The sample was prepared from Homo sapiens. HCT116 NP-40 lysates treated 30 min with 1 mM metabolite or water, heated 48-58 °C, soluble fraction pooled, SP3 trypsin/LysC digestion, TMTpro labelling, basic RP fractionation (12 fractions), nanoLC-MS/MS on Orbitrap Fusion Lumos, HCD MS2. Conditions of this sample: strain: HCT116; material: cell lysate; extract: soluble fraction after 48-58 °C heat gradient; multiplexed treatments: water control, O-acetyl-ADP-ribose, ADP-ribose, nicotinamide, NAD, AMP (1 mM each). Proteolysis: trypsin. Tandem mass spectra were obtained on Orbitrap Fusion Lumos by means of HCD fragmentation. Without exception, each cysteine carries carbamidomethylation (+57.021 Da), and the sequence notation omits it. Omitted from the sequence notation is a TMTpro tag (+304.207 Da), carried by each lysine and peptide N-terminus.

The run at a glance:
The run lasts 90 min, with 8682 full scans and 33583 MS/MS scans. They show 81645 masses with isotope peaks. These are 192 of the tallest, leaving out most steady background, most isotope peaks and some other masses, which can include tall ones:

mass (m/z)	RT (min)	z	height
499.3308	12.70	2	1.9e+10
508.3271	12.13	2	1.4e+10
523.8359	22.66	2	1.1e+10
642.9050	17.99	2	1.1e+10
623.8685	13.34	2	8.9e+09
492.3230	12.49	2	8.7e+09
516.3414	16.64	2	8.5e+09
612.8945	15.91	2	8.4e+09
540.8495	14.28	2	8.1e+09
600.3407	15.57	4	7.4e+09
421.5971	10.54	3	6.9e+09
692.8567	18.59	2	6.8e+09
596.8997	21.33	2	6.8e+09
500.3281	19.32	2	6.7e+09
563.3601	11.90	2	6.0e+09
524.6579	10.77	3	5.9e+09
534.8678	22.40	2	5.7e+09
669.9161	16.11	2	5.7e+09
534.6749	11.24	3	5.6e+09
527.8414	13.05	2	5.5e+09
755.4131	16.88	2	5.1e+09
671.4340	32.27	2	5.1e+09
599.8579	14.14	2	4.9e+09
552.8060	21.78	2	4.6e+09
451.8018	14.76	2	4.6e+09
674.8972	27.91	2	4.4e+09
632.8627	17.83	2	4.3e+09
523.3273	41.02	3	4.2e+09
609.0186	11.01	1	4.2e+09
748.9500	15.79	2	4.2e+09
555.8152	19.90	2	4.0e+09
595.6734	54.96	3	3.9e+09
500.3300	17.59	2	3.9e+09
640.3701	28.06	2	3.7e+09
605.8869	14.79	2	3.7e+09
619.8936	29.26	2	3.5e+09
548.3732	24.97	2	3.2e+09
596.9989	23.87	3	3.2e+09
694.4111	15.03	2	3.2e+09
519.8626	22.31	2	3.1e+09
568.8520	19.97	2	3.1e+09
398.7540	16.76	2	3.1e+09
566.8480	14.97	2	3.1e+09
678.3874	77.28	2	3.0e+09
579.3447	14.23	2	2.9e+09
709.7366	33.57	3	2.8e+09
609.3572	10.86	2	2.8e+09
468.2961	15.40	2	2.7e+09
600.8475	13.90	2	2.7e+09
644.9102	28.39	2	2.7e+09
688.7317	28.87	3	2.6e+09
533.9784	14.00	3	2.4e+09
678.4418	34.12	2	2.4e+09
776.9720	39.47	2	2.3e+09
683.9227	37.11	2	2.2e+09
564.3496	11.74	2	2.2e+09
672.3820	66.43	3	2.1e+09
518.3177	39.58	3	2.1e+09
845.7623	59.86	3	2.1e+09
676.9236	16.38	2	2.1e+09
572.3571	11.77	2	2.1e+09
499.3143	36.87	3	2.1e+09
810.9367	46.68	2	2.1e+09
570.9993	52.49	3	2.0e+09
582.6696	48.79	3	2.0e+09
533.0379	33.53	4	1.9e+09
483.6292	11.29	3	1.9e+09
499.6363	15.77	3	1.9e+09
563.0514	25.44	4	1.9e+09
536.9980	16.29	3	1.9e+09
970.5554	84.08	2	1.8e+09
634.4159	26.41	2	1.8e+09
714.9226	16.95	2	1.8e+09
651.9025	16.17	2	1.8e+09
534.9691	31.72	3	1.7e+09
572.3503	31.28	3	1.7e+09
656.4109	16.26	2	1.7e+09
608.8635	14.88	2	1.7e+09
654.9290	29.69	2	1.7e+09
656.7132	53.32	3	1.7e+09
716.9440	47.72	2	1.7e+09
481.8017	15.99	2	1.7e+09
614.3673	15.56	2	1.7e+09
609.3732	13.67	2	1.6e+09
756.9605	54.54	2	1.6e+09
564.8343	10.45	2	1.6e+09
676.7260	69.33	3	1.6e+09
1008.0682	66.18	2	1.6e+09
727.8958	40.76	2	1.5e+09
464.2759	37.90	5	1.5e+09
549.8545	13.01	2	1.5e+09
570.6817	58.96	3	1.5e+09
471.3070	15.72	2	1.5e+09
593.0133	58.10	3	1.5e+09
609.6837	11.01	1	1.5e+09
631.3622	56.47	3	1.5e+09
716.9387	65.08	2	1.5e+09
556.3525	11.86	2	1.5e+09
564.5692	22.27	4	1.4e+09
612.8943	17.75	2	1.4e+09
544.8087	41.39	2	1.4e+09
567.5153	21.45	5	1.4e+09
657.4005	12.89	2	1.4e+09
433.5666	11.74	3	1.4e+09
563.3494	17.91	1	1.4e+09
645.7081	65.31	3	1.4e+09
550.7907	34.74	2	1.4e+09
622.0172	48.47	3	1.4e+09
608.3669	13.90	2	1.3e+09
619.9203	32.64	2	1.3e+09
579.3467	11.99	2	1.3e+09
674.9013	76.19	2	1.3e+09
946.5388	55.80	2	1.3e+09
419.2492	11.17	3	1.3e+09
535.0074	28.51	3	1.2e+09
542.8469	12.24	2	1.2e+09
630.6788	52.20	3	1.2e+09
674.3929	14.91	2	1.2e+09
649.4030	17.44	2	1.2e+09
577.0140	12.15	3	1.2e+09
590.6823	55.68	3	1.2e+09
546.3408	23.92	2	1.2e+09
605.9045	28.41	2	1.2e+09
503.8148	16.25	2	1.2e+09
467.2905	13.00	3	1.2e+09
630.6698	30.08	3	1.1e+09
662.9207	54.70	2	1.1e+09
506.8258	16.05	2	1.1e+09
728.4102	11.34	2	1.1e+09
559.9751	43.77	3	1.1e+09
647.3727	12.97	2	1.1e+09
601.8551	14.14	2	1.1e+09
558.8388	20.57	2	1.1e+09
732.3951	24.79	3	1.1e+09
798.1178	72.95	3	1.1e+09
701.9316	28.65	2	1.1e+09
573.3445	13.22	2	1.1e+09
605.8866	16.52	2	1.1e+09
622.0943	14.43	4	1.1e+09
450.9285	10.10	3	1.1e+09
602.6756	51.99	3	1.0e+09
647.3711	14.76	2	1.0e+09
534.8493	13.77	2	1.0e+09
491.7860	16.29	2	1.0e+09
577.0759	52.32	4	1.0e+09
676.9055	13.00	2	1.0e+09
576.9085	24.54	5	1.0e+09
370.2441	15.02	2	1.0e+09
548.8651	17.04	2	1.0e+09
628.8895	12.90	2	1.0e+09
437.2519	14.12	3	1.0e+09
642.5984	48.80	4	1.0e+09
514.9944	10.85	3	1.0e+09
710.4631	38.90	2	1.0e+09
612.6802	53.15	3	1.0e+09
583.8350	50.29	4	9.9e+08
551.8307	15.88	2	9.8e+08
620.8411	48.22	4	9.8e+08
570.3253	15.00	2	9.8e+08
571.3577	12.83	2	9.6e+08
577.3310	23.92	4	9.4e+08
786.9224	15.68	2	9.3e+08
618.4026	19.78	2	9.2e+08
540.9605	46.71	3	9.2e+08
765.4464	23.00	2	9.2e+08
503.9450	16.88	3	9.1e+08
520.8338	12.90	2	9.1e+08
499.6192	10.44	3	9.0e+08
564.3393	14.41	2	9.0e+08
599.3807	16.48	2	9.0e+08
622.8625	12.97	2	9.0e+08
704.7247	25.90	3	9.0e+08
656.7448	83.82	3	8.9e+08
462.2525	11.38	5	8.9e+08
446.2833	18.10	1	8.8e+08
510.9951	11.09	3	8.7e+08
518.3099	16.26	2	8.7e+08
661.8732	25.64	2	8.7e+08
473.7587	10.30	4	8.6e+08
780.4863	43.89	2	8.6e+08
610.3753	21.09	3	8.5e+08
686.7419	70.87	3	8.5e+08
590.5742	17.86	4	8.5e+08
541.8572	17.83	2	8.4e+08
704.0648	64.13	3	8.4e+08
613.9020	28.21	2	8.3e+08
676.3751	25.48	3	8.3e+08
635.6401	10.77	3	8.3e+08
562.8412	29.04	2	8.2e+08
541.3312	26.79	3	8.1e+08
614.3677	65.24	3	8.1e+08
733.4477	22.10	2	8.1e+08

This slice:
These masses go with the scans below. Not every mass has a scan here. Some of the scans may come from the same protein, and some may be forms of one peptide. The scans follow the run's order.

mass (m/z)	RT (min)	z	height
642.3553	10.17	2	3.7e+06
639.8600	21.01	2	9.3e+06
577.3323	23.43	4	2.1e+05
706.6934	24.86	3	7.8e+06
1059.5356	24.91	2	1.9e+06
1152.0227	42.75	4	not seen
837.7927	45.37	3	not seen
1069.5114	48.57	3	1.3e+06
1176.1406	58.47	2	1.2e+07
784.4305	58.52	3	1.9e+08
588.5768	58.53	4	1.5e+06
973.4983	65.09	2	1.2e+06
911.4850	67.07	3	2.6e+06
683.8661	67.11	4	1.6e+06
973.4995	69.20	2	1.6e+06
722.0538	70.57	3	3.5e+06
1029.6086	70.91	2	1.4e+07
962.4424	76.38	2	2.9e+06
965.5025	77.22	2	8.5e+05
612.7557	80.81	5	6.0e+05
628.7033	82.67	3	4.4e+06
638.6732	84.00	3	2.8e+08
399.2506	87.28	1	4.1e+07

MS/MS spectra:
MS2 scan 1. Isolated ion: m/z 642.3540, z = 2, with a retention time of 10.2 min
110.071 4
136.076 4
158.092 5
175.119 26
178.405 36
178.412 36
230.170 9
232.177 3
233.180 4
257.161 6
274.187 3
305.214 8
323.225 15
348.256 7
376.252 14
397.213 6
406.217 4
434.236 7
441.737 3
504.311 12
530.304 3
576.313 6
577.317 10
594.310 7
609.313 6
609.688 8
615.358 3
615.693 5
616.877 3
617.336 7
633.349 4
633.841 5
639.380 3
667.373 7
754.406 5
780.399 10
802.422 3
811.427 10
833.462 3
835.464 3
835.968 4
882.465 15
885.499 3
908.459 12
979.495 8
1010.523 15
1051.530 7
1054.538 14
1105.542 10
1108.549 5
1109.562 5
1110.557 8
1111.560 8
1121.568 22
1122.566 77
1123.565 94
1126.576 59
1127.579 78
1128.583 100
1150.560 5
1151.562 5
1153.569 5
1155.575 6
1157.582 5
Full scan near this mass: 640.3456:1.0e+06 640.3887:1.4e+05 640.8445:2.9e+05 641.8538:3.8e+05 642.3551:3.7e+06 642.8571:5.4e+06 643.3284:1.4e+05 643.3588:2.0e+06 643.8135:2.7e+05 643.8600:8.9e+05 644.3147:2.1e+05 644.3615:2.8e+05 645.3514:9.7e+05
Proposed sequence: AQYSGAQVR
Estimated confidence: secure
Protein: Elongation factor 1-gamma (EEF1G, P26641)
Fragment matches:
136.076: Imm-Y
158.092: y1-NH3
175.119: y1
257.161: y2-NH3
274.187: y2
305.214: intact tag
348.256: a1
376.252: b1
504.311: b2
530.304: y5
617.336: y6
633.349: precursor-H2O^2+
633.841: precursor-NH3^2+
639.380: a3
667.373: b3
754.406: b4
780.399: y7
811.427: b5
882.465: b6
908.459: y8
1010.523: b7

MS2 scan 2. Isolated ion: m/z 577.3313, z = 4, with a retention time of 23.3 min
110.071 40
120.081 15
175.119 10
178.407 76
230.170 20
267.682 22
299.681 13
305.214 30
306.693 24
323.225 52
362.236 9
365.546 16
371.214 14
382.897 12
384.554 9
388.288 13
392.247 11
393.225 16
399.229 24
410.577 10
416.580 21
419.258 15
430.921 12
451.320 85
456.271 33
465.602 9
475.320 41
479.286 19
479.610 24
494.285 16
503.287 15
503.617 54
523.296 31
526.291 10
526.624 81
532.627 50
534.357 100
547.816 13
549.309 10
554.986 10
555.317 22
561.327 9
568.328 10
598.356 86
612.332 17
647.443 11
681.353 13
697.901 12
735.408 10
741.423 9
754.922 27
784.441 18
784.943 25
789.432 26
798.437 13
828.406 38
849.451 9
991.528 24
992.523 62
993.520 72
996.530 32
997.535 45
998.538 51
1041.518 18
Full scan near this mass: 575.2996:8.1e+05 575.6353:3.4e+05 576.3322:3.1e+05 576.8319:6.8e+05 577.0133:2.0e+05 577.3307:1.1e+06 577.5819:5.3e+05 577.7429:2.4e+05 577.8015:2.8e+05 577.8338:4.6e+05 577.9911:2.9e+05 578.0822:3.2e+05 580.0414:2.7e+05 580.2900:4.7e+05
Proposed sequence: unknown

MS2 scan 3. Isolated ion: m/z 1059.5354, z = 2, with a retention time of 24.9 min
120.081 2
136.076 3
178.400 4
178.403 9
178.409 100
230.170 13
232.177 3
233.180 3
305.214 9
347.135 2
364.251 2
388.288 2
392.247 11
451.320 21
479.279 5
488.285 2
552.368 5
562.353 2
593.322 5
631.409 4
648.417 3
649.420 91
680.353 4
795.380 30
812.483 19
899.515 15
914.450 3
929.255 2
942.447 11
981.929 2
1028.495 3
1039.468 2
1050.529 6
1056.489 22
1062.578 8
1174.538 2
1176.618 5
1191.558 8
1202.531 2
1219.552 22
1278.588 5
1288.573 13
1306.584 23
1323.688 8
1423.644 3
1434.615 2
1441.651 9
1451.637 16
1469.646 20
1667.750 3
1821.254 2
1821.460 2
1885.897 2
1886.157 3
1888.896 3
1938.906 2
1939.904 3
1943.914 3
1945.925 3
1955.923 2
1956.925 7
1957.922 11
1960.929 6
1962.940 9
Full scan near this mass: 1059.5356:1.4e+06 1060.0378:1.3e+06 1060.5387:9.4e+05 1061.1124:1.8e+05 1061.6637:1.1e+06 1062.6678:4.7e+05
Proposed sequence: SSNSDFNYSYPTK
Estimated confidence: secure
Protein: Sodium-coupled neutral amino acid symporter 2 (SLC38A2, Q96QD8)
Fragment matches:
120.081: Imm-F
136.076: Imm-Y
305.214: intact tag
364.251: a1
392.247: b1
451.320: y1
479.279: b2
552.368: y2
593.322: b3
631.409: y3-H2O
649.420: y3
680.353: b4
795.380: b5
812.483: y4
899.515: y5
914.450: a6
942.447: b6
1028.495: a7
1039.468: b7-NH3
1050.529: precursor-H2O^2+
1056.489: b7
1062.578: y6
1176.618: y7
1191.558: a8
1202.531: b8-NH3
1219.552: b8
1278.588: a9
1288.573: b9-H2O
1306.584: b9
1323.688: y8
1441.651: a10
1451.637: b10-H2O
1469.646: b10
1667.750: b12

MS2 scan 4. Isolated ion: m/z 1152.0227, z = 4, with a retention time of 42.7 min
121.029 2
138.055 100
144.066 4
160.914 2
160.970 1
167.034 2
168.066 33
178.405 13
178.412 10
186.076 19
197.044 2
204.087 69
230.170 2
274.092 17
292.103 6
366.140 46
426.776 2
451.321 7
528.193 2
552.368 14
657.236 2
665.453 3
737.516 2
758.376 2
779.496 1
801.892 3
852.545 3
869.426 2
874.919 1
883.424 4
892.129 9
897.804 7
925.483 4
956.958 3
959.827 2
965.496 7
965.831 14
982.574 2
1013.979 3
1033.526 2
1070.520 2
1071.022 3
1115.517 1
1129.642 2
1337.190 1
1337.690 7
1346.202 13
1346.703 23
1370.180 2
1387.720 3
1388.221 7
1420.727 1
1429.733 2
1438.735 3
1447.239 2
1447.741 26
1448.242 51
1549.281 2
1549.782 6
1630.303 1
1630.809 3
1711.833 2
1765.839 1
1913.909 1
Proposed sequence: no reliable match

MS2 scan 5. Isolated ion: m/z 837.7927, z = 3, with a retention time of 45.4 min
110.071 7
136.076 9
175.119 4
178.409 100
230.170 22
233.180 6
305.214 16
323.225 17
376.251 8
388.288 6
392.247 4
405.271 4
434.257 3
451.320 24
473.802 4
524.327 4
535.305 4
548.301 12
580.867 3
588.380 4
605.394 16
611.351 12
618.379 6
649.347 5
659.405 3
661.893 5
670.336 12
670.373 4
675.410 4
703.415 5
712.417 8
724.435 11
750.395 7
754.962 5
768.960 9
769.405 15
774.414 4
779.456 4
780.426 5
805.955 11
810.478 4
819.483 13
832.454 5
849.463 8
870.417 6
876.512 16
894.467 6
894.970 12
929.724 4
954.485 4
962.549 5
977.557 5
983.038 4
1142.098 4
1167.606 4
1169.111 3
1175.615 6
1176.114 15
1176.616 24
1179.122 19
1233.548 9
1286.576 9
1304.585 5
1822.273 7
Proposed sequence: unknown

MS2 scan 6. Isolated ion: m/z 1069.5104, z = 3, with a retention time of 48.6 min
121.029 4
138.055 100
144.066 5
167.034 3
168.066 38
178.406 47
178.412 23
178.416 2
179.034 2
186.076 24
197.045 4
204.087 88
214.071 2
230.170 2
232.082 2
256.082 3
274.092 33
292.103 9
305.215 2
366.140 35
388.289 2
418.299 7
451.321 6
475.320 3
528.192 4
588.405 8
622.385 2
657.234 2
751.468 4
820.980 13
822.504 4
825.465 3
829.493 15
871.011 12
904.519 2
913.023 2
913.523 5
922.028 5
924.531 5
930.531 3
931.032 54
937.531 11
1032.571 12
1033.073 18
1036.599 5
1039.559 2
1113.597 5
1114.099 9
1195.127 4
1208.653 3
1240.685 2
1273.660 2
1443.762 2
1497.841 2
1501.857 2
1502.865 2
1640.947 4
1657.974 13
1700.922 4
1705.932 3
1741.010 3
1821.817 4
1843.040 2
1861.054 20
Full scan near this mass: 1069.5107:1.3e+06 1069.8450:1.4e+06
Proposed sequence: LGIYADVGN(HexNAc3Hex4NeuAc1)K
Estimated confidence: probable
Protein: Alpha-galactosidase A (GLA, P06280)
Fragment matches:
138.055: HexNAc fragment oxonium
144.066: HexNAc fragment oxonium
168.066: HexNAc-2H2O oxonium
186.076: HexNAc-H2O oxonium
204.087: HexNAc oxonium
274.092: NeuAc-H2O oxonium
292.103: NeuAc oxonium
305.215: intact tag
366.140: HexHexNAc oxonium
418.299: b1
451.321: y1
475.320: b2
528.192: Hex2HexNAc oxonium
588.405: b3
622.385: y3
657.234: HexHexNAcNeuAc oxonium
751.468: b4
822.504: b5
829.493: Y0^2+
931.032: Y1^2+
937.531: b6
1032.571: Y2^2+
1033.073: Y2^2+ iso1
1036.599: b7
1113.597: Y3^2+
1114.099: Y3^2+ iso1
1240.685: y9
1657.974: Y0
1861.054: Y1

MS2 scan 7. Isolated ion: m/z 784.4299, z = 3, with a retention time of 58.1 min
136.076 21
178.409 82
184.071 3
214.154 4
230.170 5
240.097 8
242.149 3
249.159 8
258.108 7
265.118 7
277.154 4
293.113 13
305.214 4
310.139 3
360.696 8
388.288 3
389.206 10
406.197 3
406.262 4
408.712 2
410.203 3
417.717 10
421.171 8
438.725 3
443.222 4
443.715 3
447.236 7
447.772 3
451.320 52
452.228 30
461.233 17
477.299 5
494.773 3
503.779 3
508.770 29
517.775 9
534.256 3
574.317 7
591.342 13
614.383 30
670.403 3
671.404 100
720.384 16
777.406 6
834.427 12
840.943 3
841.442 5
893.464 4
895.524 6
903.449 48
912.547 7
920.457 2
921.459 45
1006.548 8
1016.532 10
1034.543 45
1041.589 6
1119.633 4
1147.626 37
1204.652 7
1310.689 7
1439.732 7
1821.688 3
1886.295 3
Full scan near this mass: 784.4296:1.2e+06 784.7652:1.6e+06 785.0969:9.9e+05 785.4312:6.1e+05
Proposed sequence: TANEGGSLLYEQLGYK
Estimated confidence: secure
Protein: Sodium-coupled neutral amino acid symporter 2 (SLC38A2, Q96QD8)
Fragment matches:
136.076: Imm-Y
214.154: int. QL-CO
240.097: int. EQ-H2O
242.149: int. QL
249.159: int. LY-CO
258.108: int. EQ
265.118: int. YE-CO
277.154: int. LY
293.113: int. YE
305.214: intact tag
406.197: int. LYE
406.262: b1
421.171: int. YEQ
451.320: y1
477.299: b2
534.256: int. LYEQ
574.317: b3-NH3
591.342: b3
614.383: y2
671.404: y3
720.384: b4
777.406: b5
834.427: b6
893.464: a7
895.524: y5-NH3
903.449: b7-H2O
912.547: y5
921.459: b7
1006.548: a8
1016.532: b8-H2O
1034.543: b8
1041.589: y6
1119.633: a9
1147.626: b9
1204.652: y7
1310.689: b10
1439.732: b11

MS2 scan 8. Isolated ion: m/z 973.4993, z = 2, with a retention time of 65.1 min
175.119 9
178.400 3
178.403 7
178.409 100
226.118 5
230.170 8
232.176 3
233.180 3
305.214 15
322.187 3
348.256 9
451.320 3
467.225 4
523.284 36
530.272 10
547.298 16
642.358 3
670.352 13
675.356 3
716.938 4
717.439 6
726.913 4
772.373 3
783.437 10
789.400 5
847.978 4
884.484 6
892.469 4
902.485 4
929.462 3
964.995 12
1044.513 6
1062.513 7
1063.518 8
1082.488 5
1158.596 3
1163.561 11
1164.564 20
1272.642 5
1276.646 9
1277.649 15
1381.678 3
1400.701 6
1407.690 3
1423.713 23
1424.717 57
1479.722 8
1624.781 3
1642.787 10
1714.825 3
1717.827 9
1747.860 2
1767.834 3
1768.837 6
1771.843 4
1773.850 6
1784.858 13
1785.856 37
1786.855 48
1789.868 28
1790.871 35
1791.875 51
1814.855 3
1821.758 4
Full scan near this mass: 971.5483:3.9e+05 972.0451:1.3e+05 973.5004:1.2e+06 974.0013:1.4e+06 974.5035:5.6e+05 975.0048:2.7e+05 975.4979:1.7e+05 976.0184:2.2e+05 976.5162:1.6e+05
Proposed sequence: W(diox)FLTCINQPQFR
Estimated confidence: probable
Protein: Elongation factor 1-gamma (EEF1G, P26641)
Fragment matches:
175.119: y1
305.214: intact tag
322.187: y2
523.284: b1
530.272: y4-NH3
547.298: y4
642.358: a2
670.352: b2
675.356: y5
772.373: y6-NH3
783.437: b3
789.400: y6
884.484: b4
902.485: y7
1044.513: b5
1062.513: y8
1063.518: y8 iso1
1163.561: y9
1276.646: y10
1381.678: b8-H2O
1423.713: y11
1479.722: b9-NH3

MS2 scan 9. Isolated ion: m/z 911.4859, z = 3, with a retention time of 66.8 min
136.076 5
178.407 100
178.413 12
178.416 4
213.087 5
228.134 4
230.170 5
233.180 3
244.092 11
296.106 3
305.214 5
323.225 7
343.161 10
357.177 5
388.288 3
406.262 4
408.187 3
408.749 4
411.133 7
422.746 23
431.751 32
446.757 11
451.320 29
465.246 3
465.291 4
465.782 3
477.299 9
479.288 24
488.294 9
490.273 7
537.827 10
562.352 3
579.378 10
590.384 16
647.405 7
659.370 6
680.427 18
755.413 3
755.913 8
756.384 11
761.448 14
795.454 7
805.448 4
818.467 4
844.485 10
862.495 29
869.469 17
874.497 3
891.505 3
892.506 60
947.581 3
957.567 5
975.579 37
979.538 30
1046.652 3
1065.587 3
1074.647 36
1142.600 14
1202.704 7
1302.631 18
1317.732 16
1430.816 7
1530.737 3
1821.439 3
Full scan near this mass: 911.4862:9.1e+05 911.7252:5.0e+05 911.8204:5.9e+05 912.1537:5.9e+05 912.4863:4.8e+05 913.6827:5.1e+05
Proposed sequence: TAIGNTLVQDICYSPDTQK
Estimated confidence: secure
Protein: Phenazine biosynthesis-like domain-containing protein (PBLD, P30039)
Fragment matches:
136.076: Imm-Y
213.087: int. PD
228.134: int. VQ
244.092: int. QD
305.214: intact tag
343.161: int. VQD
357.177: int. QDI
406.262: b1
411.133: int. CYS
446.757: y5^2+
451.320: y1
477.299: b2
490.273: y6^2+
562.352: y2-NH3
579.378: y2
590.384: b3
647.405: b4
680.427: y3
761.448: b5
795.454: y4
844.485: b6-H2O
862.495: b6
874.497: y5-H2O
892.506: y5
947.581: a7
957.567: b7-H2O
975.579: b7
979.538: y6
1046.652: a8
1074.647: b8
1142.600: y7
1202.704: b9
1302.631: y8
1317.732: b10
1430.816: b11
1530.737: y10

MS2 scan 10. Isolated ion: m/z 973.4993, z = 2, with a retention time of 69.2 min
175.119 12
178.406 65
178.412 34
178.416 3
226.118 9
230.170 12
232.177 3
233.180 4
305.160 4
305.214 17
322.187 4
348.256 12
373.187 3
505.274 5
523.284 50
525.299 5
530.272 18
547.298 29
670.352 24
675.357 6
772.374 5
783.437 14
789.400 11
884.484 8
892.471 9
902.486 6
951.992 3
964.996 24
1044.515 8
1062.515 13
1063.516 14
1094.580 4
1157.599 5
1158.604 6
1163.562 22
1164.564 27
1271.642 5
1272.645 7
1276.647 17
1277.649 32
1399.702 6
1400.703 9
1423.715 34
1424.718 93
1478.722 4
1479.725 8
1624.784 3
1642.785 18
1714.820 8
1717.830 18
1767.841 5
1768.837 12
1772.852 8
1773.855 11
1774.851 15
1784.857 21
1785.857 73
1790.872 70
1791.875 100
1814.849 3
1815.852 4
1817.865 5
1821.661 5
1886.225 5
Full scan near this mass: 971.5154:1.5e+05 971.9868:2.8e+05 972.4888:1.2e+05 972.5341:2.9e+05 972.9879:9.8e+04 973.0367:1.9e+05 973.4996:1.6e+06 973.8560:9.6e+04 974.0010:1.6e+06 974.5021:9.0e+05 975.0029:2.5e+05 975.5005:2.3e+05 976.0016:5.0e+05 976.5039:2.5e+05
Same precursor as scan 8, but 4 min later. The peaks in common include that scan's y4, y5, y6, y7, y8, y9, y10 and y11.
Proposed sequence: W(diox)FLTCINQPQFR
Estimated confidence: probable
Protein: Elongation factor 1-gamma (EEF1G, P26641)
Fragment matches:
175.119: y1
305.160: y2-NH3
305.214: intact tag
322.187: y2
373.187: int. PQF
523.284: b1
530.272: y4-NH3
547.298: y4
670.352: b2
675.357: y5
772.374: y6-NH3
783.437: b3
789.400: y6
884.484: b4
902.486: y7
1044.515: b5
1062.515: y8
1063.516: y8 iso1
1157.599: b6
1158.604: b6 iso1
1163.562: y9
1164.564: y9 iso1
1271.642: b7
1272.645: b7 iso1
1276.647: y10
1399.702: b8
1400.703: b8 iso1
1423.715: y11
1479.725: b9-NH3

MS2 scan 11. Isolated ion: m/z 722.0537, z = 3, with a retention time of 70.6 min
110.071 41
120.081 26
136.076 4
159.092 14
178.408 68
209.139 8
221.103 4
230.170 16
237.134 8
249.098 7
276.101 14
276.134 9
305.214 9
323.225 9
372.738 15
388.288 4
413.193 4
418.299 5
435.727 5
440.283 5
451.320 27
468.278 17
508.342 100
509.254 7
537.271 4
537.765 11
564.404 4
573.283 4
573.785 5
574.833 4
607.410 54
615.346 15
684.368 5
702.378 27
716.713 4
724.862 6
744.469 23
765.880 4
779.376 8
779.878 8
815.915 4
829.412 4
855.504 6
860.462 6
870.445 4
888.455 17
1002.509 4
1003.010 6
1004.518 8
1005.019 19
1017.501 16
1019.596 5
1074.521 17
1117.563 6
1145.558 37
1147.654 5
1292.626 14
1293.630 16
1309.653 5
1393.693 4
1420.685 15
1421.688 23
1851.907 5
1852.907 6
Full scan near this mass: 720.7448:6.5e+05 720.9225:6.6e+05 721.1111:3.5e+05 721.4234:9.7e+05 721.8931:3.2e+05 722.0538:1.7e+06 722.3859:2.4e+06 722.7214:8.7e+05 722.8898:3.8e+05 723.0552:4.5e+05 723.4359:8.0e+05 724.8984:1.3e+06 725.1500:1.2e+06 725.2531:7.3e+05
Proposed sequence: YFSWEGAFQHVGK
Estimated confidence: secure
Protein: Elongation factor 1-gamma (EEF1G, P26641)
Fragment matches:
110.071: Imm-H
120.081: Imm-F
136.076: Imm-Y
159.092: Imm-W
209.139: int. HV-CO
237.134: int. HV
276.134: int. FQ
305.214: intact tag
372.738: y4^2+
413.193: int. FQH
440.283: a1
451.320: y1
468.278: b1
508.342: y2
607.410: y3
615.346: b2
684.368: b3-H2O
702.378: b3
744.469: y4
779.376: b10^2+
779.878: b10^2+ iso1
855.504: y5-NH3
860.462: a4
870.445: b4-H2O
888.455: b4
1017.501: b5
1019.596: y6
1074.521: b6
1117.563: a7
1145.558: b7
1147.654: y8
1292.626: b8
1293.630: b8 iso1
1420.685: b9
1421.688: b9 iso1

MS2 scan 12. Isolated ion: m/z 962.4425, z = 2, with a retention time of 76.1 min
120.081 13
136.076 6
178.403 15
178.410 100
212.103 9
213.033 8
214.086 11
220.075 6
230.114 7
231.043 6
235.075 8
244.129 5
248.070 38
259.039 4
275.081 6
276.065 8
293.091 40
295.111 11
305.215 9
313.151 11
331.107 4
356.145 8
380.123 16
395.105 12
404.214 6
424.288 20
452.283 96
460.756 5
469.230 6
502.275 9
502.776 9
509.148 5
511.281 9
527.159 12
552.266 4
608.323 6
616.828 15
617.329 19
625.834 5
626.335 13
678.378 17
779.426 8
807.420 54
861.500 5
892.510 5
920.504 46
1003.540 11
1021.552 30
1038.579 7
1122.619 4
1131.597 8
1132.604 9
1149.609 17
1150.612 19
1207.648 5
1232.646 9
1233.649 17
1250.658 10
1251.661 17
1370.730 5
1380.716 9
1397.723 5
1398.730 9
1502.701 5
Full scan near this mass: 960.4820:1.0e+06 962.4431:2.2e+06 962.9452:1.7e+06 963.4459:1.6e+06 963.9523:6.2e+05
Proposed sequence: FPEELTQTFM(ox)SCN
Estimated confidence: secure
Protein: Elongation factor 1-gamma (EEF1G, P26641)
Fragment matches:
120.081: Imm-F
212.103: int. TQ-H2O
220.075: int. SC-CO
230.114: int. TQ
235.075: int. M(ox)S
248.070: int. SC
275.081: y2-H2O
276.065: y2-NH3
293.091: y2
295.111: int. FM(ox)
305.215: intact tag
356.145: int. PEE
380.123: y3
395.105: int. M(ox)SC
424.288: a1
452.283: b1
469.230: int. PEEL
509.148: y4-H2O
527.159: y4
678.378: b3
779.426: a4
807.420: b4
892.510: a5
920.504: b5
1003.540: b6-H2O
1021.552: b6
1131.597: b7-H2O
1132.604: b7-H2O iso1
1149.609: b7
1150.612: b7 iso1
1232.646: b8-H2O
1250.658: b8
1397.723: b9

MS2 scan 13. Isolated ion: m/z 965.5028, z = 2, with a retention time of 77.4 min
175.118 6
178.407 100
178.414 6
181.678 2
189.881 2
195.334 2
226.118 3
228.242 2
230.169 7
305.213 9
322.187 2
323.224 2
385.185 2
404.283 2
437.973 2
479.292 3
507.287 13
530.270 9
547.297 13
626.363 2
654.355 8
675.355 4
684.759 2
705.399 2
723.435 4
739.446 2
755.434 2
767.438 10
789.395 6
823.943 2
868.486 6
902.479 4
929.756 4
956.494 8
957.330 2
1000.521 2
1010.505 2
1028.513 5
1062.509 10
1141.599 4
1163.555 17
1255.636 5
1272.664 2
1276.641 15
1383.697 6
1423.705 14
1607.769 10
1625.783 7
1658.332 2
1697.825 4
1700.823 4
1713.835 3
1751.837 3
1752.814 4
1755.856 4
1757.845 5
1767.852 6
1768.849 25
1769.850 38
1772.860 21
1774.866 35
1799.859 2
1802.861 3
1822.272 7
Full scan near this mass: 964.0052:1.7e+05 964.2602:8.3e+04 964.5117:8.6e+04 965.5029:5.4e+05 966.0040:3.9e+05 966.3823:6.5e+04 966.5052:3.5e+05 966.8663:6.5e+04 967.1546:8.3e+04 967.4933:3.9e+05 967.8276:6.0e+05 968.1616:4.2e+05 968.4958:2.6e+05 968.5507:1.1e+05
Compared with scan 8, this peptide measures about 15.99 Da lighter. Shared peaks include that scan's y4, y5, y6, y7, y8, y9, y10 and y11. Shifted by that mass: that scan's b1 to 507.287, b2 to 654.355, b3 to 767.438, b4 to 868.486, b5 to 1028.513.
Proposed sequence: W(ox)FLTCINQPQFR
Estimated confidence: probable
Protein: Elongation factor 1-gamma (EEF1G, P26641)
Fragment matches:
175.118: y1
305.213: intact tag
322.187: y2
479.292: a1
507.287: b1
530.270: y4-NH3
547.297: y4
626.363: a2
654.355: b2
675.355: y5
739.446: a3
767.438: b3
789.395: y6
868.486: b4
902.479: y7
956.494: precursor-H2O^2+
1000.521: a5
1010.505: b5-H2O
1028.513: b5
1062.509: y8
1141.599: b6
1163.555: y9
1255.636: b7
1276.641: y10
1383.697: b8
1423.705: y11

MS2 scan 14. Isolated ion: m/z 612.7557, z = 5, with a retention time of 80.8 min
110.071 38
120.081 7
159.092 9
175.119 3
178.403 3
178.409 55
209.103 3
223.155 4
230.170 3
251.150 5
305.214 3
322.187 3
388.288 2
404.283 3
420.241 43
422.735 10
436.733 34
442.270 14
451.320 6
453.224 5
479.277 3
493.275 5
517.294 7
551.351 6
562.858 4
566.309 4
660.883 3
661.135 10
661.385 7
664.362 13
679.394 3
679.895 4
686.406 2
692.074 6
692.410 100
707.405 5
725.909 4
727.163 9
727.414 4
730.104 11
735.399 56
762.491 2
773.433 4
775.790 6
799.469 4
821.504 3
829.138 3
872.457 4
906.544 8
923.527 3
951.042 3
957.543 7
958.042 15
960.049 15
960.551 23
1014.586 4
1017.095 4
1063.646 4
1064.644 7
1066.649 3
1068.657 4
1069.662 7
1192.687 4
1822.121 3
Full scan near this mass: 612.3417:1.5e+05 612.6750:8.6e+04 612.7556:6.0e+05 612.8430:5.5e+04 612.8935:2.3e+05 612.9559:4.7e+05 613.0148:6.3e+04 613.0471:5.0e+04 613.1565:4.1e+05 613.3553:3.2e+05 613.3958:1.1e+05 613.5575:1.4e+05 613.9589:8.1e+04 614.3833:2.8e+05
Proposed sequence: DPFAHLPKSTFVLDEFKR
Estimated confidence: secure
Protein: Elongation factor 1-gamma (EEF1G, P26641)
Fragment matches:
110.071: Imm-H
120.081: Imm-F
175.119: y1
209.103: int. AH
223.155: int. HL-CO
251.150: int. HL
305.214: intact tag
322.187: int. AHL
420.241: b1
436.733: b5^2+
442.270: y4^2+
453.224: int. PFAH
493.275: b6^2+
517.294: b2
566.309: int. PFAHL
664.362: b3
679.394: y8^2+
679.895: y8^2+ iso1
692.410: y12^3+
707.405: a4
730.104: y13^3+
735.399: b4
773.433: y10^2+
775.790: y14^3+
799.469: y15^3+
872.457: b5

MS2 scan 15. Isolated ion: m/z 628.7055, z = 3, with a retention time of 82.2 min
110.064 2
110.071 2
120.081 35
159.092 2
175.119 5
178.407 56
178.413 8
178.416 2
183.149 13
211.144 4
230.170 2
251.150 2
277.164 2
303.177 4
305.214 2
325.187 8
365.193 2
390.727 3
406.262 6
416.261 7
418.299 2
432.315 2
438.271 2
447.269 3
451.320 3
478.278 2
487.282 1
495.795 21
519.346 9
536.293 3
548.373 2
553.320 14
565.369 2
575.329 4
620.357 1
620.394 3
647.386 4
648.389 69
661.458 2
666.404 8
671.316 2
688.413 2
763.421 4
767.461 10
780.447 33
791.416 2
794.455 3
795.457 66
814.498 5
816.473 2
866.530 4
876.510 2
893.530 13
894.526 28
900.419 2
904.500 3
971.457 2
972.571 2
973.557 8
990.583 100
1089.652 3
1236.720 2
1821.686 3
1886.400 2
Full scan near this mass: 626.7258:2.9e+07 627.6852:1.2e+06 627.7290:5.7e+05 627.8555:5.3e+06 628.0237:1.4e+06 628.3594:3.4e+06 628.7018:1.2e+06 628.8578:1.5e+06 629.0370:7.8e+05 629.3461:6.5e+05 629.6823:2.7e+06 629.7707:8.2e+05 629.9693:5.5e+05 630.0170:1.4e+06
Proposed sequence: TLEFVPINLHLQR
Estimated confidence: secure
Protein: Inositol polyphosphate 4-phosphatase type II (INPP4B, O15327)
Fragment matches:
110.071: Imm-H
120.081: Imm-F
175.119: y1
183.149: int. PI-CO
211.144: int. PI
251.150: int. LH
277.164: y4^2+
303.177: y2
305.214: intact tag
325.187: int. PIN
365.193: int. NLH
390.727: y6^2+
406.262: b1
416.261: y3
438.271: int. PINL
447.269: y7^2+
478.278: int. INLH
487.282: y8-NH3^2+
495.795: y8^2+
519.346: b2
536.293: y4-NH3
553.320: y4
575.329: int. PINLH
620.394: a3
648.389: b3
666.404: y5
688.413: int. PINLHL
763.421: y6-NH3
767.461: a4
780.447: y6
795.457: b4
866.530: a5
876.510: b5-H2O
893.530: y7
894.526: b5
990.583: y8
1089.652: y9
1236.720: y10

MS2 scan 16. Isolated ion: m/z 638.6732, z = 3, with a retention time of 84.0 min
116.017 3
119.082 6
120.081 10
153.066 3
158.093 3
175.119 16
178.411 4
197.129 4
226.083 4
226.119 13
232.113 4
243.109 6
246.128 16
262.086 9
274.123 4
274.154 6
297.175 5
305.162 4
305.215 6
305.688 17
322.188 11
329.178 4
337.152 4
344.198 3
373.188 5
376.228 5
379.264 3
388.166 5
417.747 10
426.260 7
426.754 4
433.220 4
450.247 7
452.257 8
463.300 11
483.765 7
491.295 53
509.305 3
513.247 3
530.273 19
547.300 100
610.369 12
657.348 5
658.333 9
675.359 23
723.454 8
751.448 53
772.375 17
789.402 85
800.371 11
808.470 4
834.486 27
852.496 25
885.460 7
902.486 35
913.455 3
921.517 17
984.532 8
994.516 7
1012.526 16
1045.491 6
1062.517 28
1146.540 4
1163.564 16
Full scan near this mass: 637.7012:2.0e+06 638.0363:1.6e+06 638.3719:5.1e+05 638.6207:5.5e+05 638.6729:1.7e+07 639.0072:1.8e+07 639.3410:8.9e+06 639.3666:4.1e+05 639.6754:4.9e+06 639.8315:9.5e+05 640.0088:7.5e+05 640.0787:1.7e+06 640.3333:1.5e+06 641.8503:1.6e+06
Relative to scan 13, this peptide measures about 15.99 Da lighter. The peaks in common include scan 13's y1, y2, y4, y5, y6, y7, y8 and y9. Moved by the same mass: scan 13's b1 to 491.295, b3 to 751.448, b4 to 852.496, b5 to 1012.526.
Proposed sequence: WFLTCINQPQFR
Estimated confidence: secure
Protein: Elongation factor 1-gamma (EEF1G, P26641)
Fragment matches:
120.081: Imm-F
158.093: y1-NH3
175.119: y1
226.119: int. QP
243.109: int. NQ
246.128: int. CI-CO
262.086: int. TC
274.123: int. CI
274.154: y4^2+
305.162: y2-NH3
305.215: intact tag
322.188: y2
373.188: int. PQF
388.166: int. CIN
433.220: y3-NH3
450.247: y3
463.300: a1
491.295: b1
530.273: y4-NH3
547.300: y4
610.369: a2
658.333: y5-NH3
675.359: y5
723.454: a3
751.448: b3
772.375: y6-NH3
789.402: y6
834.486: b4-H2O
852.496: b4
885.460: y7-NH3
902.486: y7
984.532: a5
994.516: b5-H2O
1012.526: b5
1045.491: y8-NH3
1062.517: y8
1146.540: y9-NH3
1163.564: y9

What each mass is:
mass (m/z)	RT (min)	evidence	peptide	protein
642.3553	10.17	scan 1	AQYSGAQVR	EEF1G
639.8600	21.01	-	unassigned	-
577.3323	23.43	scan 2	unassigned	-
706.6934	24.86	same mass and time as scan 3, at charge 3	SSNSDFNYSYPTK	SLC38A2
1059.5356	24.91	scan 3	SSNSDFNYSYPTK	SLC38A2
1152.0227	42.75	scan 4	unassigned	-
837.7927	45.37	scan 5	unassigned	-
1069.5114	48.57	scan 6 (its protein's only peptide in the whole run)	LGIYADVGN(HexNAc3Hex4NeuAc1)K	GLA (rests on one peptide)
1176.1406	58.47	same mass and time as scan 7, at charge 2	TANEGGSLLYEQLGYK	SLC38A2
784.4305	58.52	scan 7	TANEGGSLLYEQLGYK	SLC38A2
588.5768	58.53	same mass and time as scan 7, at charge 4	TANEGGSLLYEQLGYK	SLC38A2
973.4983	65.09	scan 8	W(diox)FLTCINQPQFR	EEF1G
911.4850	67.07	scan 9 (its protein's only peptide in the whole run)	TAIGNTLVQDICYSPDTQK	PBLD (rests on one peptide)
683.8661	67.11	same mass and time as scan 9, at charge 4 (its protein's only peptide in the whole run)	TAIGNTLVQDICYSPDTQK	PBLD (rests on one peptide)
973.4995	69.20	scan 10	W(diox)FLTCINQPQFR	EEF1G
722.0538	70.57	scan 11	YFSWEGAFQHVGK	EEF1G
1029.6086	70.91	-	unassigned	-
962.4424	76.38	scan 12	FPEELTQTFM(ox)SCN	EEF1G
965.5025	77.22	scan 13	W(ox)FLTCINQPQFR	EEF1G
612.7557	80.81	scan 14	DPFAHLPKSTFVLDEFKR	EEF1G
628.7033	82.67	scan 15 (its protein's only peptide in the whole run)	TLEFVPINLHLQR	INPP4B (rests on one peptide)
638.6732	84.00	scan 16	WFLTCINQPQFR	EEF1G
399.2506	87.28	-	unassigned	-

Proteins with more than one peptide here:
- Scans 1, 8, 10, 11, 12, 13, 14 and 16: 5 peptides of Elongation factor 1-gamma (EEF1G, P26641). These scans cover residues 22-30, 190-201, 278-295, 328-340 and 416-428 of its 437 residues.
- Scans 3 and 7: 2 peptides of Sodium-coupled neutral amino acid symporter 2 (SLC38A2, Q96QD8). These scans cover residues 21-33 and 125-140 of its 506 residues.